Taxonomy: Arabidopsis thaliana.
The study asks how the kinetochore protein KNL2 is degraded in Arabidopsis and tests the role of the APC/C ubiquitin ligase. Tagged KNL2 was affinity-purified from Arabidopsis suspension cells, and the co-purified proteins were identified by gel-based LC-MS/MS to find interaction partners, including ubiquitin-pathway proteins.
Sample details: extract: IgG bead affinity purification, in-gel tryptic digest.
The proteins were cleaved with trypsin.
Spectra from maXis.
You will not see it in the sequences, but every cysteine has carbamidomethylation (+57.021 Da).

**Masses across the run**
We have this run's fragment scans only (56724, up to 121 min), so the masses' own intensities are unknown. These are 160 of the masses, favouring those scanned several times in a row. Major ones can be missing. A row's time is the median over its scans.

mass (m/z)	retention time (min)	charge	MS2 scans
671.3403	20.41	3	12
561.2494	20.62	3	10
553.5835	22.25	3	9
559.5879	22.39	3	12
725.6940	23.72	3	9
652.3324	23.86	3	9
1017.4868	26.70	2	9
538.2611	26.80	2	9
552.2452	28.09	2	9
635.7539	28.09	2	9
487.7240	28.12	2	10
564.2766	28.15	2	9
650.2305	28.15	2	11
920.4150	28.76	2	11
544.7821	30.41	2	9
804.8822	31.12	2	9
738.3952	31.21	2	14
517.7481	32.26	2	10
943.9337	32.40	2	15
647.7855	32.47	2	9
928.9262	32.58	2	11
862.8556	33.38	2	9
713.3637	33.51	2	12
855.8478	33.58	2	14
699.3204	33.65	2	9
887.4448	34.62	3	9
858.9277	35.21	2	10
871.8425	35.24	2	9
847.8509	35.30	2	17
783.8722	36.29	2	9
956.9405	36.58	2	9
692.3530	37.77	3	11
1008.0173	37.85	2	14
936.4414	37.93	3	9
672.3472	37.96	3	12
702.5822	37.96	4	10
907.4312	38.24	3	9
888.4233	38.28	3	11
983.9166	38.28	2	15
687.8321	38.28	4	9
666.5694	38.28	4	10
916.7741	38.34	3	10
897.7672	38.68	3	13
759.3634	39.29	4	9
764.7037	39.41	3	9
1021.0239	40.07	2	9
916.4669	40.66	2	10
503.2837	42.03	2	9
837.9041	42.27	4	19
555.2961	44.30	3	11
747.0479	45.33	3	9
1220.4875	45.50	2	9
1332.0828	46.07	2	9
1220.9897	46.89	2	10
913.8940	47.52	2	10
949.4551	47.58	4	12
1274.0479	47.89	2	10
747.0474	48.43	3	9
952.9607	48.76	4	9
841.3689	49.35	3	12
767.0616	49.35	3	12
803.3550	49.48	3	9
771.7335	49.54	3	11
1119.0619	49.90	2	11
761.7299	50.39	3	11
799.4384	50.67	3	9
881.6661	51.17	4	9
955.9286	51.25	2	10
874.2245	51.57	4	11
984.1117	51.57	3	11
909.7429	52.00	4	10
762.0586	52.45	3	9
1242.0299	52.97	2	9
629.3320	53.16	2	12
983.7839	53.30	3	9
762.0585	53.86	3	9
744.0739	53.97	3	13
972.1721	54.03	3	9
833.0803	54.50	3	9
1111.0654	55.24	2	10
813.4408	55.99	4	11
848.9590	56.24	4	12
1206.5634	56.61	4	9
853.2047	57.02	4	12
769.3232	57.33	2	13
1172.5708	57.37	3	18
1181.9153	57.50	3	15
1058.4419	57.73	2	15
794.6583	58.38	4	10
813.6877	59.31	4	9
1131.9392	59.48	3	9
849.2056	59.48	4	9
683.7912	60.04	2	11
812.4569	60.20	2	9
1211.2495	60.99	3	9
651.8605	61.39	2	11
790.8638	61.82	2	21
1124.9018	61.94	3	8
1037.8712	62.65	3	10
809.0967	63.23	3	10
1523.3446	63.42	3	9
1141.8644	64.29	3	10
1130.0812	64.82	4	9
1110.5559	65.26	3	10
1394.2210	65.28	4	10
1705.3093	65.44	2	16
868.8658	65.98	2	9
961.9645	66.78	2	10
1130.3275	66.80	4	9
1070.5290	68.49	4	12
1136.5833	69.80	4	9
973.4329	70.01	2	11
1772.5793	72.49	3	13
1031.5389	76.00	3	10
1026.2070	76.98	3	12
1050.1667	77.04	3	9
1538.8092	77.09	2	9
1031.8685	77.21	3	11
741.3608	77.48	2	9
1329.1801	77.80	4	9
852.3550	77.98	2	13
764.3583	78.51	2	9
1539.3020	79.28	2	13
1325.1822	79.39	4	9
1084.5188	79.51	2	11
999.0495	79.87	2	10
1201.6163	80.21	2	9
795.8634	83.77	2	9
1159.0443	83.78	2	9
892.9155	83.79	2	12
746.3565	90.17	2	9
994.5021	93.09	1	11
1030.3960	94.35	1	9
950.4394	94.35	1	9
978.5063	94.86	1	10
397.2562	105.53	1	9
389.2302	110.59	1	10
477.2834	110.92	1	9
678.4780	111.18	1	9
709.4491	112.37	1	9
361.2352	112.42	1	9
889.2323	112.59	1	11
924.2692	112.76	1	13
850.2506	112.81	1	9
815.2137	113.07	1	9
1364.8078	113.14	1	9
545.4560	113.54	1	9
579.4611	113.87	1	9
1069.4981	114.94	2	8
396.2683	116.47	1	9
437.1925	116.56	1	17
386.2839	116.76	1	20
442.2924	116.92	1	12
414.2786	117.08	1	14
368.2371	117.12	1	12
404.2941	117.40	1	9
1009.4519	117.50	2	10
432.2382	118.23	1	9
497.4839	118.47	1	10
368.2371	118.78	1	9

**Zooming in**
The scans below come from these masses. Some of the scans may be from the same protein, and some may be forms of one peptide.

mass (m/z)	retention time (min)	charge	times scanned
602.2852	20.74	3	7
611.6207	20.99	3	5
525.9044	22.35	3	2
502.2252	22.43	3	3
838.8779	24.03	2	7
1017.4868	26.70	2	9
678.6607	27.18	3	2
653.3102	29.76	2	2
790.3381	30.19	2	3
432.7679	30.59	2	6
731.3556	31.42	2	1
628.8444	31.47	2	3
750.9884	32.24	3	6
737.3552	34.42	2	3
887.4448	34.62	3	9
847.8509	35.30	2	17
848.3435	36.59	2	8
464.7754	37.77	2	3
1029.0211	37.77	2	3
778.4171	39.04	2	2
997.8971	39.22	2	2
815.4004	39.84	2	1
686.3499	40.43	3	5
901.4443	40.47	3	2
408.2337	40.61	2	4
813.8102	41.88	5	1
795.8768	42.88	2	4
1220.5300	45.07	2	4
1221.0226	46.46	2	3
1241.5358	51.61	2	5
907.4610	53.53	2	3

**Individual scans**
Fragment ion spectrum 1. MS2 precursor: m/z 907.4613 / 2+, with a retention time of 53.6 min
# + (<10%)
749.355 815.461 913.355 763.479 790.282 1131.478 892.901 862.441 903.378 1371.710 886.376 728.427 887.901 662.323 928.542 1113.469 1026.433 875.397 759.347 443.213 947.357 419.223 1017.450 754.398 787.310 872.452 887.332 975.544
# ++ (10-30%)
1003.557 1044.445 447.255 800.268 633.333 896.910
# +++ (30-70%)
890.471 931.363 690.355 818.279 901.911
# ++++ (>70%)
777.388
Proposed sequence: (+42.01)-SEAIDNDVISPAVGSGIK
Conf.: 35%
Source protein: Kinetochore-associated protein KNL-2 homolog (KNL2, F4KCE9), if the peptide is right
Explained peaks:
443.213 → b4
728.427 → y8
787.310 → b7
815.461 → y9
886.376 → b8
928.542 → y10
1371.710 → y14

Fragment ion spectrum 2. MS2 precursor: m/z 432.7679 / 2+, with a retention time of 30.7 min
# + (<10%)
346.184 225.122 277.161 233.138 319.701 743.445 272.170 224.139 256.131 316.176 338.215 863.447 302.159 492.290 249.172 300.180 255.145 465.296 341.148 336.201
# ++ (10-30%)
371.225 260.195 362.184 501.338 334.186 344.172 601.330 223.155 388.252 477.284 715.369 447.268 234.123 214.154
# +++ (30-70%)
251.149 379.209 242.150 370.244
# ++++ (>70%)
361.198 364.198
Proposed sequence: (+26.02)-SLHLQIK
Conf.: 85%
Source protein: Kinetochore-associated protein KNL-2 homolog (KNL2, F4KCE9)
Explained peaks:
260.195 → y2
319.701 → y5^2
336.201 → a3
346.184 → b3-H2O
364.198 → b3
370.244 → y3-H2O
371.225 → y3-NH3
379.209 → internal HLQ
388.252 → y3
477.284 → b4
492.290 → internal LHLQ
501.338 → y4

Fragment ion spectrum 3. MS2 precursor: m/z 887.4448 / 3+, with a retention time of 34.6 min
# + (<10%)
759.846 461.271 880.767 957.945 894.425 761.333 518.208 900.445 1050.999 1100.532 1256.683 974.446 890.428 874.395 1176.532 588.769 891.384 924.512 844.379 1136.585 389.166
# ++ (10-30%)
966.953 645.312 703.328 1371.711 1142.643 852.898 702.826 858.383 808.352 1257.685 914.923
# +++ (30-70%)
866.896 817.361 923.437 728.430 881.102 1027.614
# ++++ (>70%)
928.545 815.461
Proposed sequence: SSDVEKDKSEAIDNDVISPAVGSGIK
Conf.: 99%
Source protein: Kinetochore-associated protein KNL-2 homolog (KNL2, F4KCE9)
Explained peaks:
389.166 → b4
461.271 → y5
518.208 → b5
588.769 → b11^2
645.312 → b12^2
702.826 → b13^2
703.328 → b13^2 M+1
728.430 → y8
759.846 → b14^2
761.333 → b7
808.352 → b15-H2O^2
815.461 → y9
817.361 → b15^2
858.383 → b16-NH3^2
866.896 → b16^2
914.923 → b17-NH3^2
923.437 → b17^2
928.545 → y10
957.945 → b18-H2O^2
966.953 → b18^2
1027.614 → y11
1050.999 → b20^2
1100.532 → b21^2
1136.585 → y22^2
1142.643 → y12
1176.532 → b11
1256.683 → y13
1371.711 → y14

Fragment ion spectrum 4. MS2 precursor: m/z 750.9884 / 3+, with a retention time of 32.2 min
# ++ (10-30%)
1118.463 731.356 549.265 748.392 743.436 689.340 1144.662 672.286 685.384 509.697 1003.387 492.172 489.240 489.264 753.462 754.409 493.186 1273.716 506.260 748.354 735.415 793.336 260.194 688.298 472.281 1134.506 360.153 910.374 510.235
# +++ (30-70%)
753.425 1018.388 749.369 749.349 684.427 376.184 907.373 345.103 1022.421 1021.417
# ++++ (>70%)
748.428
Proposed sequence: GDVERDGCEVINNEDSEWK
Conf.: 90%
Source protein: Kinetochore-associated protein KNL-2 homolog (KNL2, F4KCE9)
Explained peaks:
509.697 → b9^2
549.265 → y4
672.286 → b6
793.336 → y6
907.373 → y7
1018.388 → b9
1021.417 → y8
1022.421 → y8 M+1
1134.506 → y9

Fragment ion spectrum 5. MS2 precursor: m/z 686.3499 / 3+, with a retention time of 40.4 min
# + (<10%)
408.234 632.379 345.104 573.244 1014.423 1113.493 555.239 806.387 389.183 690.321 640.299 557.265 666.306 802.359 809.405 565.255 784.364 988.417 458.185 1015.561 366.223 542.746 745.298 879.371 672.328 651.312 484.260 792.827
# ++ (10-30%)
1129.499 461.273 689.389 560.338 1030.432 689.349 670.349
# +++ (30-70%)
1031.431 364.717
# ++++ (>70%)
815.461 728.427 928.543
Compared with scan 3, this peptide measures about 603.28 Da lighter. Shared peaks include that scan's y5, y8, y9 and y10. Moved by the same mass, divided by the ion's charge: that scan's b11 to 573.244 (b5 here), b16^2 to 565.255 (b10^2 here).
Proposed sequence: DK(+42.01)SEAIDNDVISPAVGSGIK
Conf.: 65%
Not ruled out: (+42.01)-DKSEAIDNDVISPAVGSGIK, 25%
Positional isomers that this scan does not fully resolve.
Source protein: Kinetochore-associated protein KNL-2 homolog (KNL2, F4KCE9)
Explained peaks for the first candidate:
345.104 → internal DND
364.717 → y8^2
408.234 → y9^2
458.185 → internal IDND
461.273 → y5
555.239 → b5-H2O
560.338 → y6
565.255 → b10^2
573.244 → b5
728.427 → y8
815.461 → y9
928.543 → y10
1030.432 → b9
1129.499 → b10

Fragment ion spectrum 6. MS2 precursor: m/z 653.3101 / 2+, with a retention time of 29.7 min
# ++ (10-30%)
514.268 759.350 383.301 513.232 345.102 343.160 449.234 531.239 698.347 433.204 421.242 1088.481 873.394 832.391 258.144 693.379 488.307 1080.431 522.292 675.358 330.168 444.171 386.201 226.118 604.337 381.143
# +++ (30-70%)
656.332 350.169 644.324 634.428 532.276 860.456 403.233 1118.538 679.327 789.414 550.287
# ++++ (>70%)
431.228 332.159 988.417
Proposed sequence: DKSEAIDNDVIS
Conf.: 85%
Source protein: Kinetochore-associated protein KNL-2 homolog (KNL2, F4KCE9)
Explained peaks:
226.118 → b2-H2O
513.232 → b5-H2O
531.239 → b5
644.324 → b6
759.350 → b7
873.394 → b8
988.417 → b9

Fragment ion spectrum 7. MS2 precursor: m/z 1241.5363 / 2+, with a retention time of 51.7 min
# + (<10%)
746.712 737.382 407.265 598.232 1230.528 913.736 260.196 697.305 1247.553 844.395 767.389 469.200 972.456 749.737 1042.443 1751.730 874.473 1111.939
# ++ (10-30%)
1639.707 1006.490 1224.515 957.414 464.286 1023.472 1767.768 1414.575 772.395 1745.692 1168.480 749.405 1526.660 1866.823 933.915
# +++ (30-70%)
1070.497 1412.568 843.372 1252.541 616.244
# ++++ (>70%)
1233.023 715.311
Proposed sequence: (+42.01)-LDESEVQNLCNDGDNGSEGFIK
Conf.: 90%
Source protein: Kinetochore-associated protein KNL-2 homolog (KNL2, F4KCE9)
Explained peaks:
260.196 → y2
407.265 → y3
464.286 → y4
598.232 → b5-H2O
616.244 → b5
697.305 → b6-H2O
715.311 → b6
737.382 → y7
843.372 → b7
933.915 → y17^2
957.414 → b8
1023.472 → y10
1070.497 → b9
1230.528 → b10
1233.023 → precursor-NH3^2
1252.541 → y12
1412.568 → y13
1639.707 → y15
1745.692 → b15
1767.768 → y16
1866.823 → y17

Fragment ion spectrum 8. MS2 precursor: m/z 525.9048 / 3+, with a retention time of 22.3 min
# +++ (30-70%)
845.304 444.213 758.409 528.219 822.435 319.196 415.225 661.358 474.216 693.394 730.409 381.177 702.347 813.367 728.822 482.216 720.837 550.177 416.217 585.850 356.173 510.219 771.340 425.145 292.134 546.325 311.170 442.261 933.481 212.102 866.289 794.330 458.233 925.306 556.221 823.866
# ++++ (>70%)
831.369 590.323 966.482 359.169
Proposed sequence: ANDGDHGSEFLNTAK
Conf.: 90%
Source protein: Kinetochore-associated protein KNL-2 homolog (KNL2, F4KCE9)
Explained peaks:
319.196 → y3
415.225 → y4-H2O
416.217 → y4-NH3
546.325 → y5
693.394 → y6
822.435 → y7
866.289 → b9-NH3
966.482 → y9

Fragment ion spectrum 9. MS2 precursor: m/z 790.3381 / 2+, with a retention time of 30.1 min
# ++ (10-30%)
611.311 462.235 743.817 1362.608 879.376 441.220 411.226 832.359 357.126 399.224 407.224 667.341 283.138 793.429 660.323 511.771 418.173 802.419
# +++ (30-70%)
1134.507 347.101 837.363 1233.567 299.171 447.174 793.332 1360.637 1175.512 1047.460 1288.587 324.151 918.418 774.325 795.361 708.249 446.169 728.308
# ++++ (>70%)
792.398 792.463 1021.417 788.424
Relative to scan 4, this peptide measures about 671.28 Da lighter. Shared peaks include that scan's y6, y8 and y9. Shifted by that mass: that scan's b9 to 347.101 (b3 here).
Proposed sequence: GCEVINNEDSEWK
Conf.: 99%
Source protein: Kinetochore-associated protein KNL-2 homolog (KNL2, F4KCE9)
Explained peaks:
347.101 → b3
418.173 → a4
446.169 → b4
462.235 → y3
793.332 → y6
1021.417 → y8
1134.507 → y9
1233.567 → y10
1362.608 → y11

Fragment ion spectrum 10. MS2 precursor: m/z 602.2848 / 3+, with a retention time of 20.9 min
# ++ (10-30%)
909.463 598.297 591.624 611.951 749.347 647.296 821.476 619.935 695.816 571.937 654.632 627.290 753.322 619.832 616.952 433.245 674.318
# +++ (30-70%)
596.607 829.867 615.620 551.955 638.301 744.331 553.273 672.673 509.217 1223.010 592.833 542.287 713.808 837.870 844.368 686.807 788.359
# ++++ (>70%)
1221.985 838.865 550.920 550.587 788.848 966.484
Proposed sequence: KTANDGDHGSEFLNTAK
Conf.: 99%
Source protein: Kinetochore-associated protein KNL-2 homolog (KNL2, F4KCE9)
Explained peaks:
433.245 → y4
596.607 → precursor-NH3^3
638.301 → y12^2
686.807 → b13^2
695.816 → y13^2
744.331 → y14-NH3^2
788.359 → y15^2
829.867 → b16^2
838.865 → y16^2
909.463 → y8
966.484 → y9

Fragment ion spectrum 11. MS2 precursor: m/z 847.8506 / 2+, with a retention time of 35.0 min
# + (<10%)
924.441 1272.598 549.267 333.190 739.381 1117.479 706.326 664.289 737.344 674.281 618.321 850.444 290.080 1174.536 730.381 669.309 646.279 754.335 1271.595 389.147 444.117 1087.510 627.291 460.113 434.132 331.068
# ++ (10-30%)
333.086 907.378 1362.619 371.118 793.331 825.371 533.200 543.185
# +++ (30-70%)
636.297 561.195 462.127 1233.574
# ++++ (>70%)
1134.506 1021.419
Compared with scan 9, the neutral mass is about 115.02 Da heavier. Recurring here: that scan's y6, y8, y9, y10 and y11. Shifted by that mass: scan 9's b3 to 462.127 (b4 here), b4 to 561.195 (b5 here).
Proposed sequence: DGCEVINNEDSEWK
Conf.: 99%
Source protein: Kinetochore-associated protein KNL-2 homolog (KNL2, F4KCE9)
Explained peaks:
290.080 → internal CE
333.086 → b3
333.190 → y2
389.147 → internal CEV
434.132 → a4
444.117 → b4-H2O
462.127 → b4
533.200 → a5
543.185 → b5-H2O
549.267 → y4
561.195 → b5
646.279 → y5-H2O
664.289 → y5
674.281 → b6
793.331 → y6
907.378 → y7
1021.419 → y8
1117.479 → y9-NH3
1134.506 → y9
1233.574 → y10
1362.619 → y11

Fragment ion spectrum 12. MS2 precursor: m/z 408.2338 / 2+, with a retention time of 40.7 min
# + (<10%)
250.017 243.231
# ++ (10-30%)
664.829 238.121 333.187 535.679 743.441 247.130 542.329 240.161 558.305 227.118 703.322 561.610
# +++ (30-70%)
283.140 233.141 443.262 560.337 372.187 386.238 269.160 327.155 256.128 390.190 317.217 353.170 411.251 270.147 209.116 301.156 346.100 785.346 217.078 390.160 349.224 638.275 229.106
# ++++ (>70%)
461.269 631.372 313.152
Proposed sequence: SPAVGSGIK
Conf.: 98%
Source protein: Kinetochore-associated protein KNL-2 homolog (KNL2, F4KCE9)
Explained peaks:
256.128 → b3
317.217 → y3
386.238 → y4-H2O
443.262 → y5-H2O
461.269 → y5
542.329 → y6-H2O
560.337 → y6
631.372 → y7

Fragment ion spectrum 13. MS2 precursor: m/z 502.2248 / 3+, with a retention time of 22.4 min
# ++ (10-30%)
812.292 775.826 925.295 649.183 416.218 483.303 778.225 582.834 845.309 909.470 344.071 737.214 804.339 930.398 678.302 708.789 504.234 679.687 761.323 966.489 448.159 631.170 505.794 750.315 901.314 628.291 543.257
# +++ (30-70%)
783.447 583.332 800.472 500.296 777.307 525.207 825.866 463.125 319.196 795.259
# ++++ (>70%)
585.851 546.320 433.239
Compared with scan 8, the neutral mass is about 71.04 Da lighter. Recurring here: that scan's y3, y5 and y9.
Proposed sequence: NDGDHGSEFLNTAK
Conf.: 90%
Source protein: Kinetochore-associated protein KNL-2 homolog (KNL2, F4KCE9)
Explained peaks:
319.196 → y3
416.218 → y4-NH3
433.239 → y4
546.320 → y5
795.259 → b8-NH3
812.292 → b8
909.470 → y8
966.489 → y9

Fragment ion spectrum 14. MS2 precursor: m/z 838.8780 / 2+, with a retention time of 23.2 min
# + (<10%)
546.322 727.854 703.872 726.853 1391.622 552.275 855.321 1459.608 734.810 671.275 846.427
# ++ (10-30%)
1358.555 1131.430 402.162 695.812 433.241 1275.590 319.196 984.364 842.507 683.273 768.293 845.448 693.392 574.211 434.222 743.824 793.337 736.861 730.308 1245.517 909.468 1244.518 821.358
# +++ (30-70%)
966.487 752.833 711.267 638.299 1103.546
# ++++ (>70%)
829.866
Relative to scan 8, the neutral mass is about 101.05 Da heavier. Recurring here: that scan's y3, y5, y6 and y9.
Proposed sequence: TANDGDHGSEFLNTAK
Conf.: 99%
Source protein: Kinetochore-associated protein KNL-2 homolog (KNL2, F4KCE9)
Explained peaks:
319.196 → y3
402.162 → b4
433.241 → y4
546.322 → y5
552.275 → y10^2
574.211 → b6
638.299 → y12^2
671.275 → b13-NH3^2
683.273 → a7
693.392 → y6
695.812 → y13^2
711.267 → b7
730.308 → b14^2
743.824 → y14-H2O^2
752.833 → y14^2
768.293 → b8
829.866 → precursor-H2O^2
855.321 → b9
909.468 → y8
966.487 → y9
984.364 → b10
1103.546 → y10
1131.430 → b11
1244.518 → b12
1245.517 → b12 M+1
1275.590 → y12
1358.555 → b13
1459.608 → b14

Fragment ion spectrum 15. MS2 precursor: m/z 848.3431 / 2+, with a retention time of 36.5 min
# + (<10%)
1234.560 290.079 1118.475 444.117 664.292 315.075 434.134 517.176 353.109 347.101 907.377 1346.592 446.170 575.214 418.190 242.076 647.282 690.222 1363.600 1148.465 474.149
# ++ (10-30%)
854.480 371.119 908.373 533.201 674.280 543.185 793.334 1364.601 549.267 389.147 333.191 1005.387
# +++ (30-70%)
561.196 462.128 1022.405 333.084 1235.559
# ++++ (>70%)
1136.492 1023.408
Relative to scan 11, the neutral mass is about 0.99 Da heavier. Recurring here: scan 11's b3, b4, b5, b6, y2, y4, y5 and y6. Shifted by that mass: scan 11's y8 to 1022.405, y10 to 1234.560, y11 to 1363.600.
Proposed sequence: DGCEVINN(+0.98)EDSEWK
Conf.: 75%
Not ruled out: DGCEVIN(+0.98)NEDSEWK, 25%
Positional isomers that this scan does not fully resolve.
Source protein: Kinetochore-associated protein KNL-2 homolog (KNL2, F4KCE9)
Explained peaks for the first candidate:
290.079 → internal CE
315.075 → b3-H2O
333.084 → b3
333.191 → y2
347.101 → internal GCE
389.147 → internal CEV
434.134 → a4
444.117 → b4-H2O
446.170 → y7-NH3^2
462.128 → b4
474.149 → internal NN(+0.98)ED
533.201 → a5
543.185 → b5-H2O
549.267 → y4
561.196 → b5
664.292 → y5
674.280 → b6
793.334 → y6
1022.405 → y8
1234.560 → y10
1363.600 → y11

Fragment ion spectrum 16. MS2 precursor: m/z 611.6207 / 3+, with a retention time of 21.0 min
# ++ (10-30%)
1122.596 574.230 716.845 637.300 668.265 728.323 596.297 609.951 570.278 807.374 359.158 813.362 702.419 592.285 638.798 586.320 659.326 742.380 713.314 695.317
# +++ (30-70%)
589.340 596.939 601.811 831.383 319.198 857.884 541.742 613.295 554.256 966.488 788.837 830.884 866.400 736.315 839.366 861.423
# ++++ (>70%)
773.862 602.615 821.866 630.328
Compared with scan 14, the neutral mass is about 156.10 Da heavier. Moved by the same mass, divided by the ion's charge: scan 14's y4 to 589.340 (y5 here), y5 to 702.419 (y6 here), y9 to 1122.596 (y10 here), y10^2 to 630.328 (y11^2 here), y13^2 to 773.862 (y14^2 here).
Proposed sequence: TANDGDHGSEFLNTAKR
Conf.: 90%
Source protein: Kinetochore-associated protein KNL-2 homolog (KNL2, F4KCE9)
Explained peaks:
554.256 → y15^3
589.340 → y5
630.328 → y11^2
702.419 → y6
773.862 → y14^2
821.866 → y15-H2O^2
830.884 → y15^2
831.383 → y15^2 M+1
857.884 → y16-NH3^2
866.400 → y16^2
1122.596 → y10

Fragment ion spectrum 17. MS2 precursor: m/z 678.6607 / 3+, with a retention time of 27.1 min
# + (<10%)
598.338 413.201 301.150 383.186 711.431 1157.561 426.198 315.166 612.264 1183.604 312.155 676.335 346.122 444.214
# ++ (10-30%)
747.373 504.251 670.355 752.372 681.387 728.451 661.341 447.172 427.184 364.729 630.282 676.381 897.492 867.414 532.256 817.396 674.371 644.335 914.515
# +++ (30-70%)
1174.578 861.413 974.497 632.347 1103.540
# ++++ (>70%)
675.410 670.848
Proposed sequence: SNVTETDIAEINDKGGSGAR
Conf.: 99%
Source protein: Kinetochore-associated protein KNL-2 homolog (KNL2, F4KCE9)
Explained peaks:
301.150 → b3
315.166 → internal NVT
346.122 → internal ETD
447.172 → internal TETD
504.251 → y6
632.347 → y7
644.335 → y13^2
747.373 → y8
752.372 → y15^2
861.413 → y9
867.414 → y17^2
974.497 → y10
1103.540 → y11
1157.561 → y12-NH3
1174.578 → y12

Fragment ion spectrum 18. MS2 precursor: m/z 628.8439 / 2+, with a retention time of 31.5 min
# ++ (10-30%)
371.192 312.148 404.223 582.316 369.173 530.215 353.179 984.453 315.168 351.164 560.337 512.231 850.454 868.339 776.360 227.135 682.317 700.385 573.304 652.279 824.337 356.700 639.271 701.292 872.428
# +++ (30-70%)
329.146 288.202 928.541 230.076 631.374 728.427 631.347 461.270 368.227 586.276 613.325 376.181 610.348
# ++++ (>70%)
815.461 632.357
Against scan 12, this peptide measures about 441.22 Da heavier. The peaks in common include that scan's y5, y6 and y7.
Proposed sequence: NDVISPAVGSGIK
Conf.: 99%
Source protein: Kinetochore-associated protein KNL-2 homolog (KNL2, F4KCE9)
Explained peaks:
230.076 → b2
315.168 → internal AVGS
329.146 → b3
461.270 → y5
512.231 → b5-NH3
560.337 → y6
631.374 → y7
728.427 → y8
815.461 → y9
928.541 → y10

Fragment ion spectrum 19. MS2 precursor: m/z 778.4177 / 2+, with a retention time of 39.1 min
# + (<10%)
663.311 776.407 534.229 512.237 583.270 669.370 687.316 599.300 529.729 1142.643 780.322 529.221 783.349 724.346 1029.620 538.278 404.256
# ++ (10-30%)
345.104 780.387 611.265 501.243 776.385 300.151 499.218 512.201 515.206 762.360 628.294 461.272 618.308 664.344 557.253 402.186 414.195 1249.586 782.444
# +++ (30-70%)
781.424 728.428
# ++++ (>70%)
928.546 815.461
Relative to scan 18, this peptide measures about 299.15 Da heavier. Recurring here: scan 18's y5, y8, y9 and y10. Shifted by that mass: scan 18's b2 to 529.221 (b5 here), b3 to 628.294 (b6 here).
Proposed sequence: AIDNDVISPAVGSGIK
Conf.: 99%
Source protein: Kinetochore-associated protein KNL-2 homolog (KNL2, F4KCE9)
Explained peaks:
300.151 → b3
345.104 → internal DND
404.256 → y4
414.195 → b4
461.272 → y5
512.201 → b5-NH3
529.221 → b5
611.265 → b6-NH3
628.294 → b6
724.346 → b7-NH3
728.428 → y8
815.461 → y9
928.546 → y10
1142.643 → y12

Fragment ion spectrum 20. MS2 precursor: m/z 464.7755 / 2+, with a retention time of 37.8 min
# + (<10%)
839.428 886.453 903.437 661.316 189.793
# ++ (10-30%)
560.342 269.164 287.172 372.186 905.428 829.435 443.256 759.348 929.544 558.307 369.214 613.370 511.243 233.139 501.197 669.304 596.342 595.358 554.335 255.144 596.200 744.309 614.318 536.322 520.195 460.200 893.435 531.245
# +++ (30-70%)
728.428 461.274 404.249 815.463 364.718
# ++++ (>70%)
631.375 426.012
Compared with scan 12, this peptide measures about 113.08 Da heavier. Shared peaks include that scan's y5, y6 and y7. Moved by the same mass: scan 12's b3 to 369.214 (b4 here).
Proposed sequence: ISPAVGSGIK
Conf.: 99%
Source protein: Kinetochore-associated protein KNL-2 homolog (KNL2, F4KCE9)
Explained peaks:
364.718 → y8^2
369.214 → b4
404.249 → y4
443.256 → y5-H2O
461.274 → y5
560.342 → y6
613.370 → y7-H2O
631.375 → y7
728.428 → y8
815.463 → y9

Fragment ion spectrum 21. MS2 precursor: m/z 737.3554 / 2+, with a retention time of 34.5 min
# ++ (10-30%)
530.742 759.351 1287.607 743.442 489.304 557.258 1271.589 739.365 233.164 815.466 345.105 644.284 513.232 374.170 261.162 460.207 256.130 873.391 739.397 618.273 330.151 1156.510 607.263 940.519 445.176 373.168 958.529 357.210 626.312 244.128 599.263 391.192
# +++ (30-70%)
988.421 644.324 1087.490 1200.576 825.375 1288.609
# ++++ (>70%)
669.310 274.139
Relative to scan 6, this peptide measures about 168.09 Da heavier. Recurring here: that scan's b6, b7, b8 and b9.
Proposed sequence: DKSEAIDNDVISPA
Conf.: 99%
Source protein: Kinetochore-associated protein KNL-2 homolog (KNL2, F4KCE9)
Explained peaks:
244.128 → b2
256.130 → y3-H2O
274.139 → y3
345.105 → internal DND
460.207 → b4
513.232 → b5-H2O
626.312 → b6-H2O
644.324 → b6
759.351 → b7
873.391 → b8
988.421 → b9
1087.490 → b10
1200.576 → b11
1287.607 → b12
1288.609 → b12 M+1

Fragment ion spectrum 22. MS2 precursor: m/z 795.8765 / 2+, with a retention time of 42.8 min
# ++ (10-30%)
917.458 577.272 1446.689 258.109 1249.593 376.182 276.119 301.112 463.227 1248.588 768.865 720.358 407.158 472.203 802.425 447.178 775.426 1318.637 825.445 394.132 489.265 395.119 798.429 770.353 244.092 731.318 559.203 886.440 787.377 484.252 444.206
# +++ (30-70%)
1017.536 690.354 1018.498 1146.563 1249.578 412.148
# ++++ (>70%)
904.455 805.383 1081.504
Proposed sequence: (+42.01)-SNVTETDIAEINDK
Conf.: 65%
Source protein: Kinetochore-associated protein KNL-2 homolog (KNL2, F4KCE9), if the peptide is right
Explained peaks:
244.092 → b2
376.182 → y3
444.206 → b4
489.265 → y4
802.425 → y7
917.458 → y8
1018.498 → y9
1248.588 → y11
1249.593 → y11 M+1

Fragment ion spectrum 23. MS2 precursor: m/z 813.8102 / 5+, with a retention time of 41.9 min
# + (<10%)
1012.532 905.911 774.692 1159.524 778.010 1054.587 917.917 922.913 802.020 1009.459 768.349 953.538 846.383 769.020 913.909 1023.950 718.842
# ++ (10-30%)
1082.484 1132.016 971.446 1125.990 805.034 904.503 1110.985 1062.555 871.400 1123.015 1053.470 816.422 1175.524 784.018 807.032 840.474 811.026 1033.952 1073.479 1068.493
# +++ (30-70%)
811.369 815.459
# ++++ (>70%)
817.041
Proposed sequence: HTGADNVDKVTSASATGESLTSEQQNGLLVTTASPHSLLK
Conf.: 60%
Source protein: Kinetochore-associated protein KNL-2 homolog (KNL2, F4KCE9), if the peptide is right
Explained peaks:
718.842 → b15-H2O^2
871.400 → b18^2
905.911 → b19-H2O^2
953.538 → y9
1054.587 → y10
1062.555 → y20^2

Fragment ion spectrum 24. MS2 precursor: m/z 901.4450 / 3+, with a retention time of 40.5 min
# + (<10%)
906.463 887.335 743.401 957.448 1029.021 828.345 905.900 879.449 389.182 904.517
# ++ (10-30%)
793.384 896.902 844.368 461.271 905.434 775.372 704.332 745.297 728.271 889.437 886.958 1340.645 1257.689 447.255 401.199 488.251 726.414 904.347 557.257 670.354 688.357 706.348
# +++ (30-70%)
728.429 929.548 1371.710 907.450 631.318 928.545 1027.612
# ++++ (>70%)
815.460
Relative to scan 3, the neutral mass is about 42.00 Da heavier. Shared peaks include scan 3's y5, y8, y9, y10, y11 and y14.
Proposed sequence: SSDVEKDK(+42.01)SEAIDNDVISPAVGSGIK
Conf.: 70%
Not ruled out: SSDVEK(+42.01)DKSEAIDNDVISPAVGSGIK, 15%
Positional isomers that this scan does not fully resolve.
Source protein: Kinetochore-associated protein KNL-2 homolog (KNL2, F4KCE9)
Explained peaks for the first candidate:
401.199 → internal SEAI
461.271 → y5
728.429 → y8
815.460 → y9
928.545 → y10
1027.612 → y11
1029.021 → y20^2
1371.710 → y14

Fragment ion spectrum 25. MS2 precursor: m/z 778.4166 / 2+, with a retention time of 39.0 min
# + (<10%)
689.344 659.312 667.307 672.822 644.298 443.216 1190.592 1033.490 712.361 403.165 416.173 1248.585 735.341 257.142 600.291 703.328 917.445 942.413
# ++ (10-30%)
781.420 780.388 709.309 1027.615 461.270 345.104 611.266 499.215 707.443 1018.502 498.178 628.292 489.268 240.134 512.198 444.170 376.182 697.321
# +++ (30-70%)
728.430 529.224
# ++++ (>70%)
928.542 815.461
The same precursor as scan 19 and at about the same time. The peaks in common include scan 19's b5, b6, y5, y8, y9 and y10.
Proposed sequence: AIDNDVISPAVGSGIK
Conf.: 90%
Source protein: Kinetochore-associated protein KNL-2 homolog (KNL2, F4KCE9)
Explained peaks:
345.104 → internal DND
444.170 → internal DNDV
461.270 → y5
512.198 → b5-NH3
529.224 → b5
611.266 → b6-NH3
628.292 → b6
728.430 → y8
815.461 → y9
928.542 → y10
1027.615 → y11

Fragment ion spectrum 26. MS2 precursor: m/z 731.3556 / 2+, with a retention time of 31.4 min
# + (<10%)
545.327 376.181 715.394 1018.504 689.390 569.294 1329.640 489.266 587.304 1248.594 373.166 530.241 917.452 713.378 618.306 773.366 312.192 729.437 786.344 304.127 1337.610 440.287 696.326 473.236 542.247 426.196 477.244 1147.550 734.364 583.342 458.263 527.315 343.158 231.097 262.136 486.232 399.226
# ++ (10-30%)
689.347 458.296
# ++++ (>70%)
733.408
Proposed sequence: NVTETDIAEINDK
Conf.: 99%
Source protein: Kinetochore-associated protein KNL-2 homolog (KNL2, F4KCE9)
Explained peaks:
262.136 → y2
343.158 → internal IND
376.181 → y3
426.196 → b4-H2O
489.266 → y4
618.306 → y5
689.347 → y6
773.366 → b7
917.452 → y8
1018.504 → y9
1147.550 → y10
1248.594 → y11
1329.640 → y12-H2O

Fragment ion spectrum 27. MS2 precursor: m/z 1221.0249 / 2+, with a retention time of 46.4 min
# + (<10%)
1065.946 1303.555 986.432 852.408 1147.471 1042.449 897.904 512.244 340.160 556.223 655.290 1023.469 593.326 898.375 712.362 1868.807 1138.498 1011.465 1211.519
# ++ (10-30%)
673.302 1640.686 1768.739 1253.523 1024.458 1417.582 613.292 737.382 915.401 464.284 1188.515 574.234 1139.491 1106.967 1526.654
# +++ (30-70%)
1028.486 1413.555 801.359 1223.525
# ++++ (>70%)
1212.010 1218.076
Proposed sequence: LDESEVQNLCNDGDN(+0.98)GSEGFIK
Conf.: 99%
Source protein: Kinetochore-associated protein KNL-2 homolog (KNL2, F4KCE9)
Explained peaks:
464.284 → y4
556.223 → b5-H2O
574.234 → b5
593.326 → y5
655.290 → b6-H2O
673.302 → b6
737.382 → y7
801.359 → b7
852.408 → y8
898.375 → b8-NH3
915.401 → b8
1011.465 → b9-NH3
1024.458 → y10
1028.486 → b9
1042.449 → y19^2
1106.967 → y20^2
1139.491 → y11
1188.515 → b10
1212.010 → precursor-H2O^2
1253.523 → y12
1413.555 → y13
1417.582 → b12
1640.686 → y15
1768.739 → y16

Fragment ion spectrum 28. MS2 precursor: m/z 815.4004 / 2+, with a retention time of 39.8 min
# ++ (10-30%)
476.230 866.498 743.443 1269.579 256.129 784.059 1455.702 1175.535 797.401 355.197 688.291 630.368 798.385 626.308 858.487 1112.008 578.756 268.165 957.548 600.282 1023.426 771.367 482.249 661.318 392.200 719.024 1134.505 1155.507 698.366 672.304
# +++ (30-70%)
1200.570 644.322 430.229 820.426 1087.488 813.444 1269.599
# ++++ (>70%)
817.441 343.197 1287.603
Against scan 21, the neutral mass is about 156.09 Da heavier. The peaks in common include that scan's b6, b10, b11 and b12. Moved by the same mass: scan 21's y3 to 430.229 (y5 here).
Proposed sequence: DKSEAIDNDVISPAVG
Conf.: 90%
Source protein: Kinetochore-associated protein KNL-2 homolog (KNL2, F4KCE9)
Explained peaks:
256.129 → internal SPA
268.165 → internal PAV
343.197 → y4
355.197 → internal SPAV
430.229 → y5
626.308 → b6-H2O
644.322 → b6
1087.488 → b10
1200.570 → b11
1269.599 → b12-H2O
1287.603 → b12
1455.702 → b14

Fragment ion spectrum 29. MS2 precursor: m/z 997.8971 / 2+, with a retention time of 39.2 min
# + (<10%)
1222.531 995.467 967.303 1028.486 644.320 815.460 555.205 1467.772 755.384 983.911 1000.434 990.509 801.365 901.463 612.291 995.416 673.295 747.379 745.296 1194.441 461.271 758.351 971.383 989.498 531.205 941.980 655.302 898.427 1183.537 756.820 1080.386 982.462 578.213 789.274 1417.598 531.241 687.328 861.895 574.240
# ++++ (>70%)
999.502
Relative to scan 27, this peptide measures about 446.26 Da lighter. Shared peaks include that scan's b5, b6, b7, b9 and b12. Shifted by that mass: that scan's y10 to 578.213 (y6 here), y13 to 967.303 (y9 here), y15 to 1194.441 (y11 here).
Proposed sequence: LDESEVQNLCNDGDNGSE
Conf.: 90%
Source protein: Kinetochore-associated protein KNL-2 homolog (KNL2, F4KCE9)
Explained peaks:
574.240 → b5
578.213 → y6
655.302 → b6-H2O
673.295 → b6
789.274 → y8-H2O
801.365 → b7
967.303 → y9
1028.486 → b9
1080.386 → y10
1194.441 → y11
1417.598 → b12

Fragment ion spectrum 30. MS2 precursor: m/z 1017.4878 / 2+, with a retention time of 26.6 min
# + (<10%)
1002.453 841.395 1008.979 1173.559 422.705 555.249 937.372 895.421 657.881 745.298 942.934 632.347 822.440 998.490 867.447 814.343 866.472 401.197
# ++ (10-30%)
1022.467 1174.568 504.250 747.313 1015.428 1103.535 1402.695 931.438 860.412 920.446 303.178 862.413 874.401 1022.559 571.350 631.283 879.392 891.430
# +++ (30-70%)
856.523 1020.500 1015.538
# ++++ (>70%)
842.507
Same neutral mass as scan 17, at another charge. The peaks in common include scan 17's y6, y7, y11 and y12.
Proposed sequence: SNVTETDIAEINDKGGSGAR
Conf.: 90%
Source protein: Kinetochore-associated protein KNL-2 homolog (KNL2, F4KCE9)
Explained peaks:
303.178 → y3
504.250 → y6
632.347 → y7
747.313 → b7
860.412 → b8
931.438 → b9
1008.979 → precursor-NH3^2
1103.535 → y11
1173.559 → b11
1174.568 → y12
1402.695 → y14

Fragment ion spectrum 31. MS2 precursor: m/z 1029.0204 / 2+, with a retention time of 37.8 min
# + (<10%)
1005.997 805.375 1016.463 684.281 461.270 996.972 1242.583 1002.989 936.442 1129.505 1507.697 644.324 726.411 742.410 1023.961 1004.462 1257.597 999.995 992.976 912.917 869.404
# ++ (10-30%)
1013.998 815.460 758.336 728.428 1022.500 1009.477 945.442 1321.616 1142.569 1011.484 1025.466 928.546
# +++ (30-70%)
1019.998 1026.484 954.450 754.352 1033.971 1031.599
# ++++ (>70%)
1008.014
Against scan 19, the neutral mass is about 501.21 Da heavier. Shared peaks include scan 19's y5, y8, y9 and y10. Moved by the same mass: that scan's b6 to 1129.505 (b10 here).
Proposed sequence: DK(+42.01)SEAIDNDVISPAVGSGIK
Conf.: 55%
Source protein: Kinetochore-associated protein KNL-2 homolog (KNL2, F4KCE9), if the peptide is right
Explained peaks:
461.270 → y5
728.428 → y8
815.460 → y9
928.546 → y10
1129.505 → b10
1242.583 → b11

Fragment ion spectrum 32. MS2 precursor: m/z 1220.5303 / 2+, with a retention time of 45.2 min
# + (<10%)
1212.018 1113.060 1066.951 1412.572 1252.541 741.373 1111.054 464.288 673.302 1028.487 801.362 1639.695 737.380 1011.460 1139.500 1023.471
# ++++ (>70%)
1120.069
Compared with scan 27, this peptide measures about 0.99 Da lighter. The peaks in common include that scan's b6, b7, b9, y4 and y7. Moved by the same mass: that scan's y10 to 1023.471, y12 to 1252.541, y13 to 1412.572, y15 to 1639.695.
Proposed sequence: LDESEVQNLCNDGDNGSEGFIK
Conf.: 90%
Source protein: Kinetochore-associated protein KNL-2 homolog (KNL2, F4KCE9)
Explained peaks:
464.288 → y4
673.302 → b6
737.380 → y7
801.362 → b7
1011.460 → b9-NH3
1023.471 → y10
1028.487 → b9
1212.018 → precursor-NH3^2
1252.541 → y12
1412.572 → y13
1639.695 → y15

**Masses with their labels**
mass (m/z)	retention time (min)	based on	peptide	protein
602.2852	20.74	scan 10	KTANDGDHGSEFLNTAK	KNL2
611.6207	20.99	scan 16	TANDGDHGSEFLNTAKR	KNL2
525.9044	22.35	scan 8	ANDGDHGSEFLNTAK	KNL2
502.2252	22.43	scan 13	NDGDHGSEFLNTAK	KNL2
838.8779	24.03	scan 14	TANDGDHGSEFLNTAK	KNL2
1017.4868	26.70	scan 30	SNVTETDIAEINDKGGSGAR	KNL2
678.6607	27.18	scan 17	SNVTETDIAEINDKGGSGAR	KNL2
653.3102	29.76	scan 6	DKSEAIDNDVIS	KNL2
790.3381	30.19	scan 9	GCEVINNEDSEWK	KNL2
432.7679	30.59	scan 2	(+26.02)-SLHLQIK	KNL2
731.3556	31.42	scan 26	NVTETDIAEINDK	KNL2
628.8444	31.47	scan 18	NDVISPAVGSGIK	KNL2
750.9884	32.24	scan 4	GDVERDGCEVINNEDSEWK	KNL2
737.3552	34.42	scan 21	DKSEAIDNDVISPA	KNL2
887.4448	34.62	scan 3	SSDVEKDKSEAIDNDVISPAVGSGIK	KNL2
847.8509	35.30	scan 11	DGCEVINNEDSEWK	KNL2
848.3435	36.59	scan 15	DGCEVINN(+0.98)EDSEWK (site uncertain)	KNL2
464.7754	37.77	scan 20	ISPAVGSGIK	KNL2
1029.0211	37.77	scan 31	DK(+42.01)SEAIDNDVISPAVGSGIK (uncertain)	KNL2, if the peptide is right
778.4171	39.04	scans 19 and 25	AIDNDVISPAVGSGIK	KNL2
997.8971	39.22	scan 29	LDESEVQNLCNDGDNGSE	KNL2
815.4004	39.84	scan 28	DKSEAIDNDVISPAVG	KNL2
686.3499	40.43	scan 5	DK(+42.01)SEAIDNDVISPAVGSGIK (site uncertain)	KNL2
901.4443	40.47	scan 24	SSDVEKDK(+42.01)SEAIDNDVISPAVGSGIK (site uncertain)	KNL2
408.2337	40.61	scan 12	SPAVGSGIK	KNL2
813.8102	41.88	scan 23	HTGADNVDKVTSASATGESLTSEQQNGLLVTTASPHSLLK (uncertain)	KNL2, if the peptide is right
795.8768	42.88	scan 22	(+42.01)-SNVTETDIAEINDK (uncertain)	KNL2, if the peptide is right
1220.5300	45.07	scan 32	LDESEVQNLCNDGDNGSEGFIK	KNL2
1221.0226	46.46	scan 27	LDESEVQNLCNDGDN(+0.98)GSEGFIK	KNL2
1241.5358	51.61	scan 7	(+42.01)-LDESEVQNLCNDGDNGSEGFIK	KNL2
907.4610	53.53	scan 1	(+42.01)-SEAIDNDVISPAVGSGIK (only a guess)	KNL2, if the peptide is right

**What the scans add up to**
- Scans 2, 3, 4, 5, 6, 7, 8, 9, 10, 11, 12, 13, 14, 15, 16, 17, 18, 19, 20, 21, 24, 25, 26, 27, 28, 29, 30 and 32: 22 peptides of Kinetochore-associated protein KNL-2 homolog (KNL2, F4KCE9). These scans cover residues 162-181, 190-196, 206-264 and 267-292 of its 598 residues. Scans 1, 22, 23 and 31 may belong here too.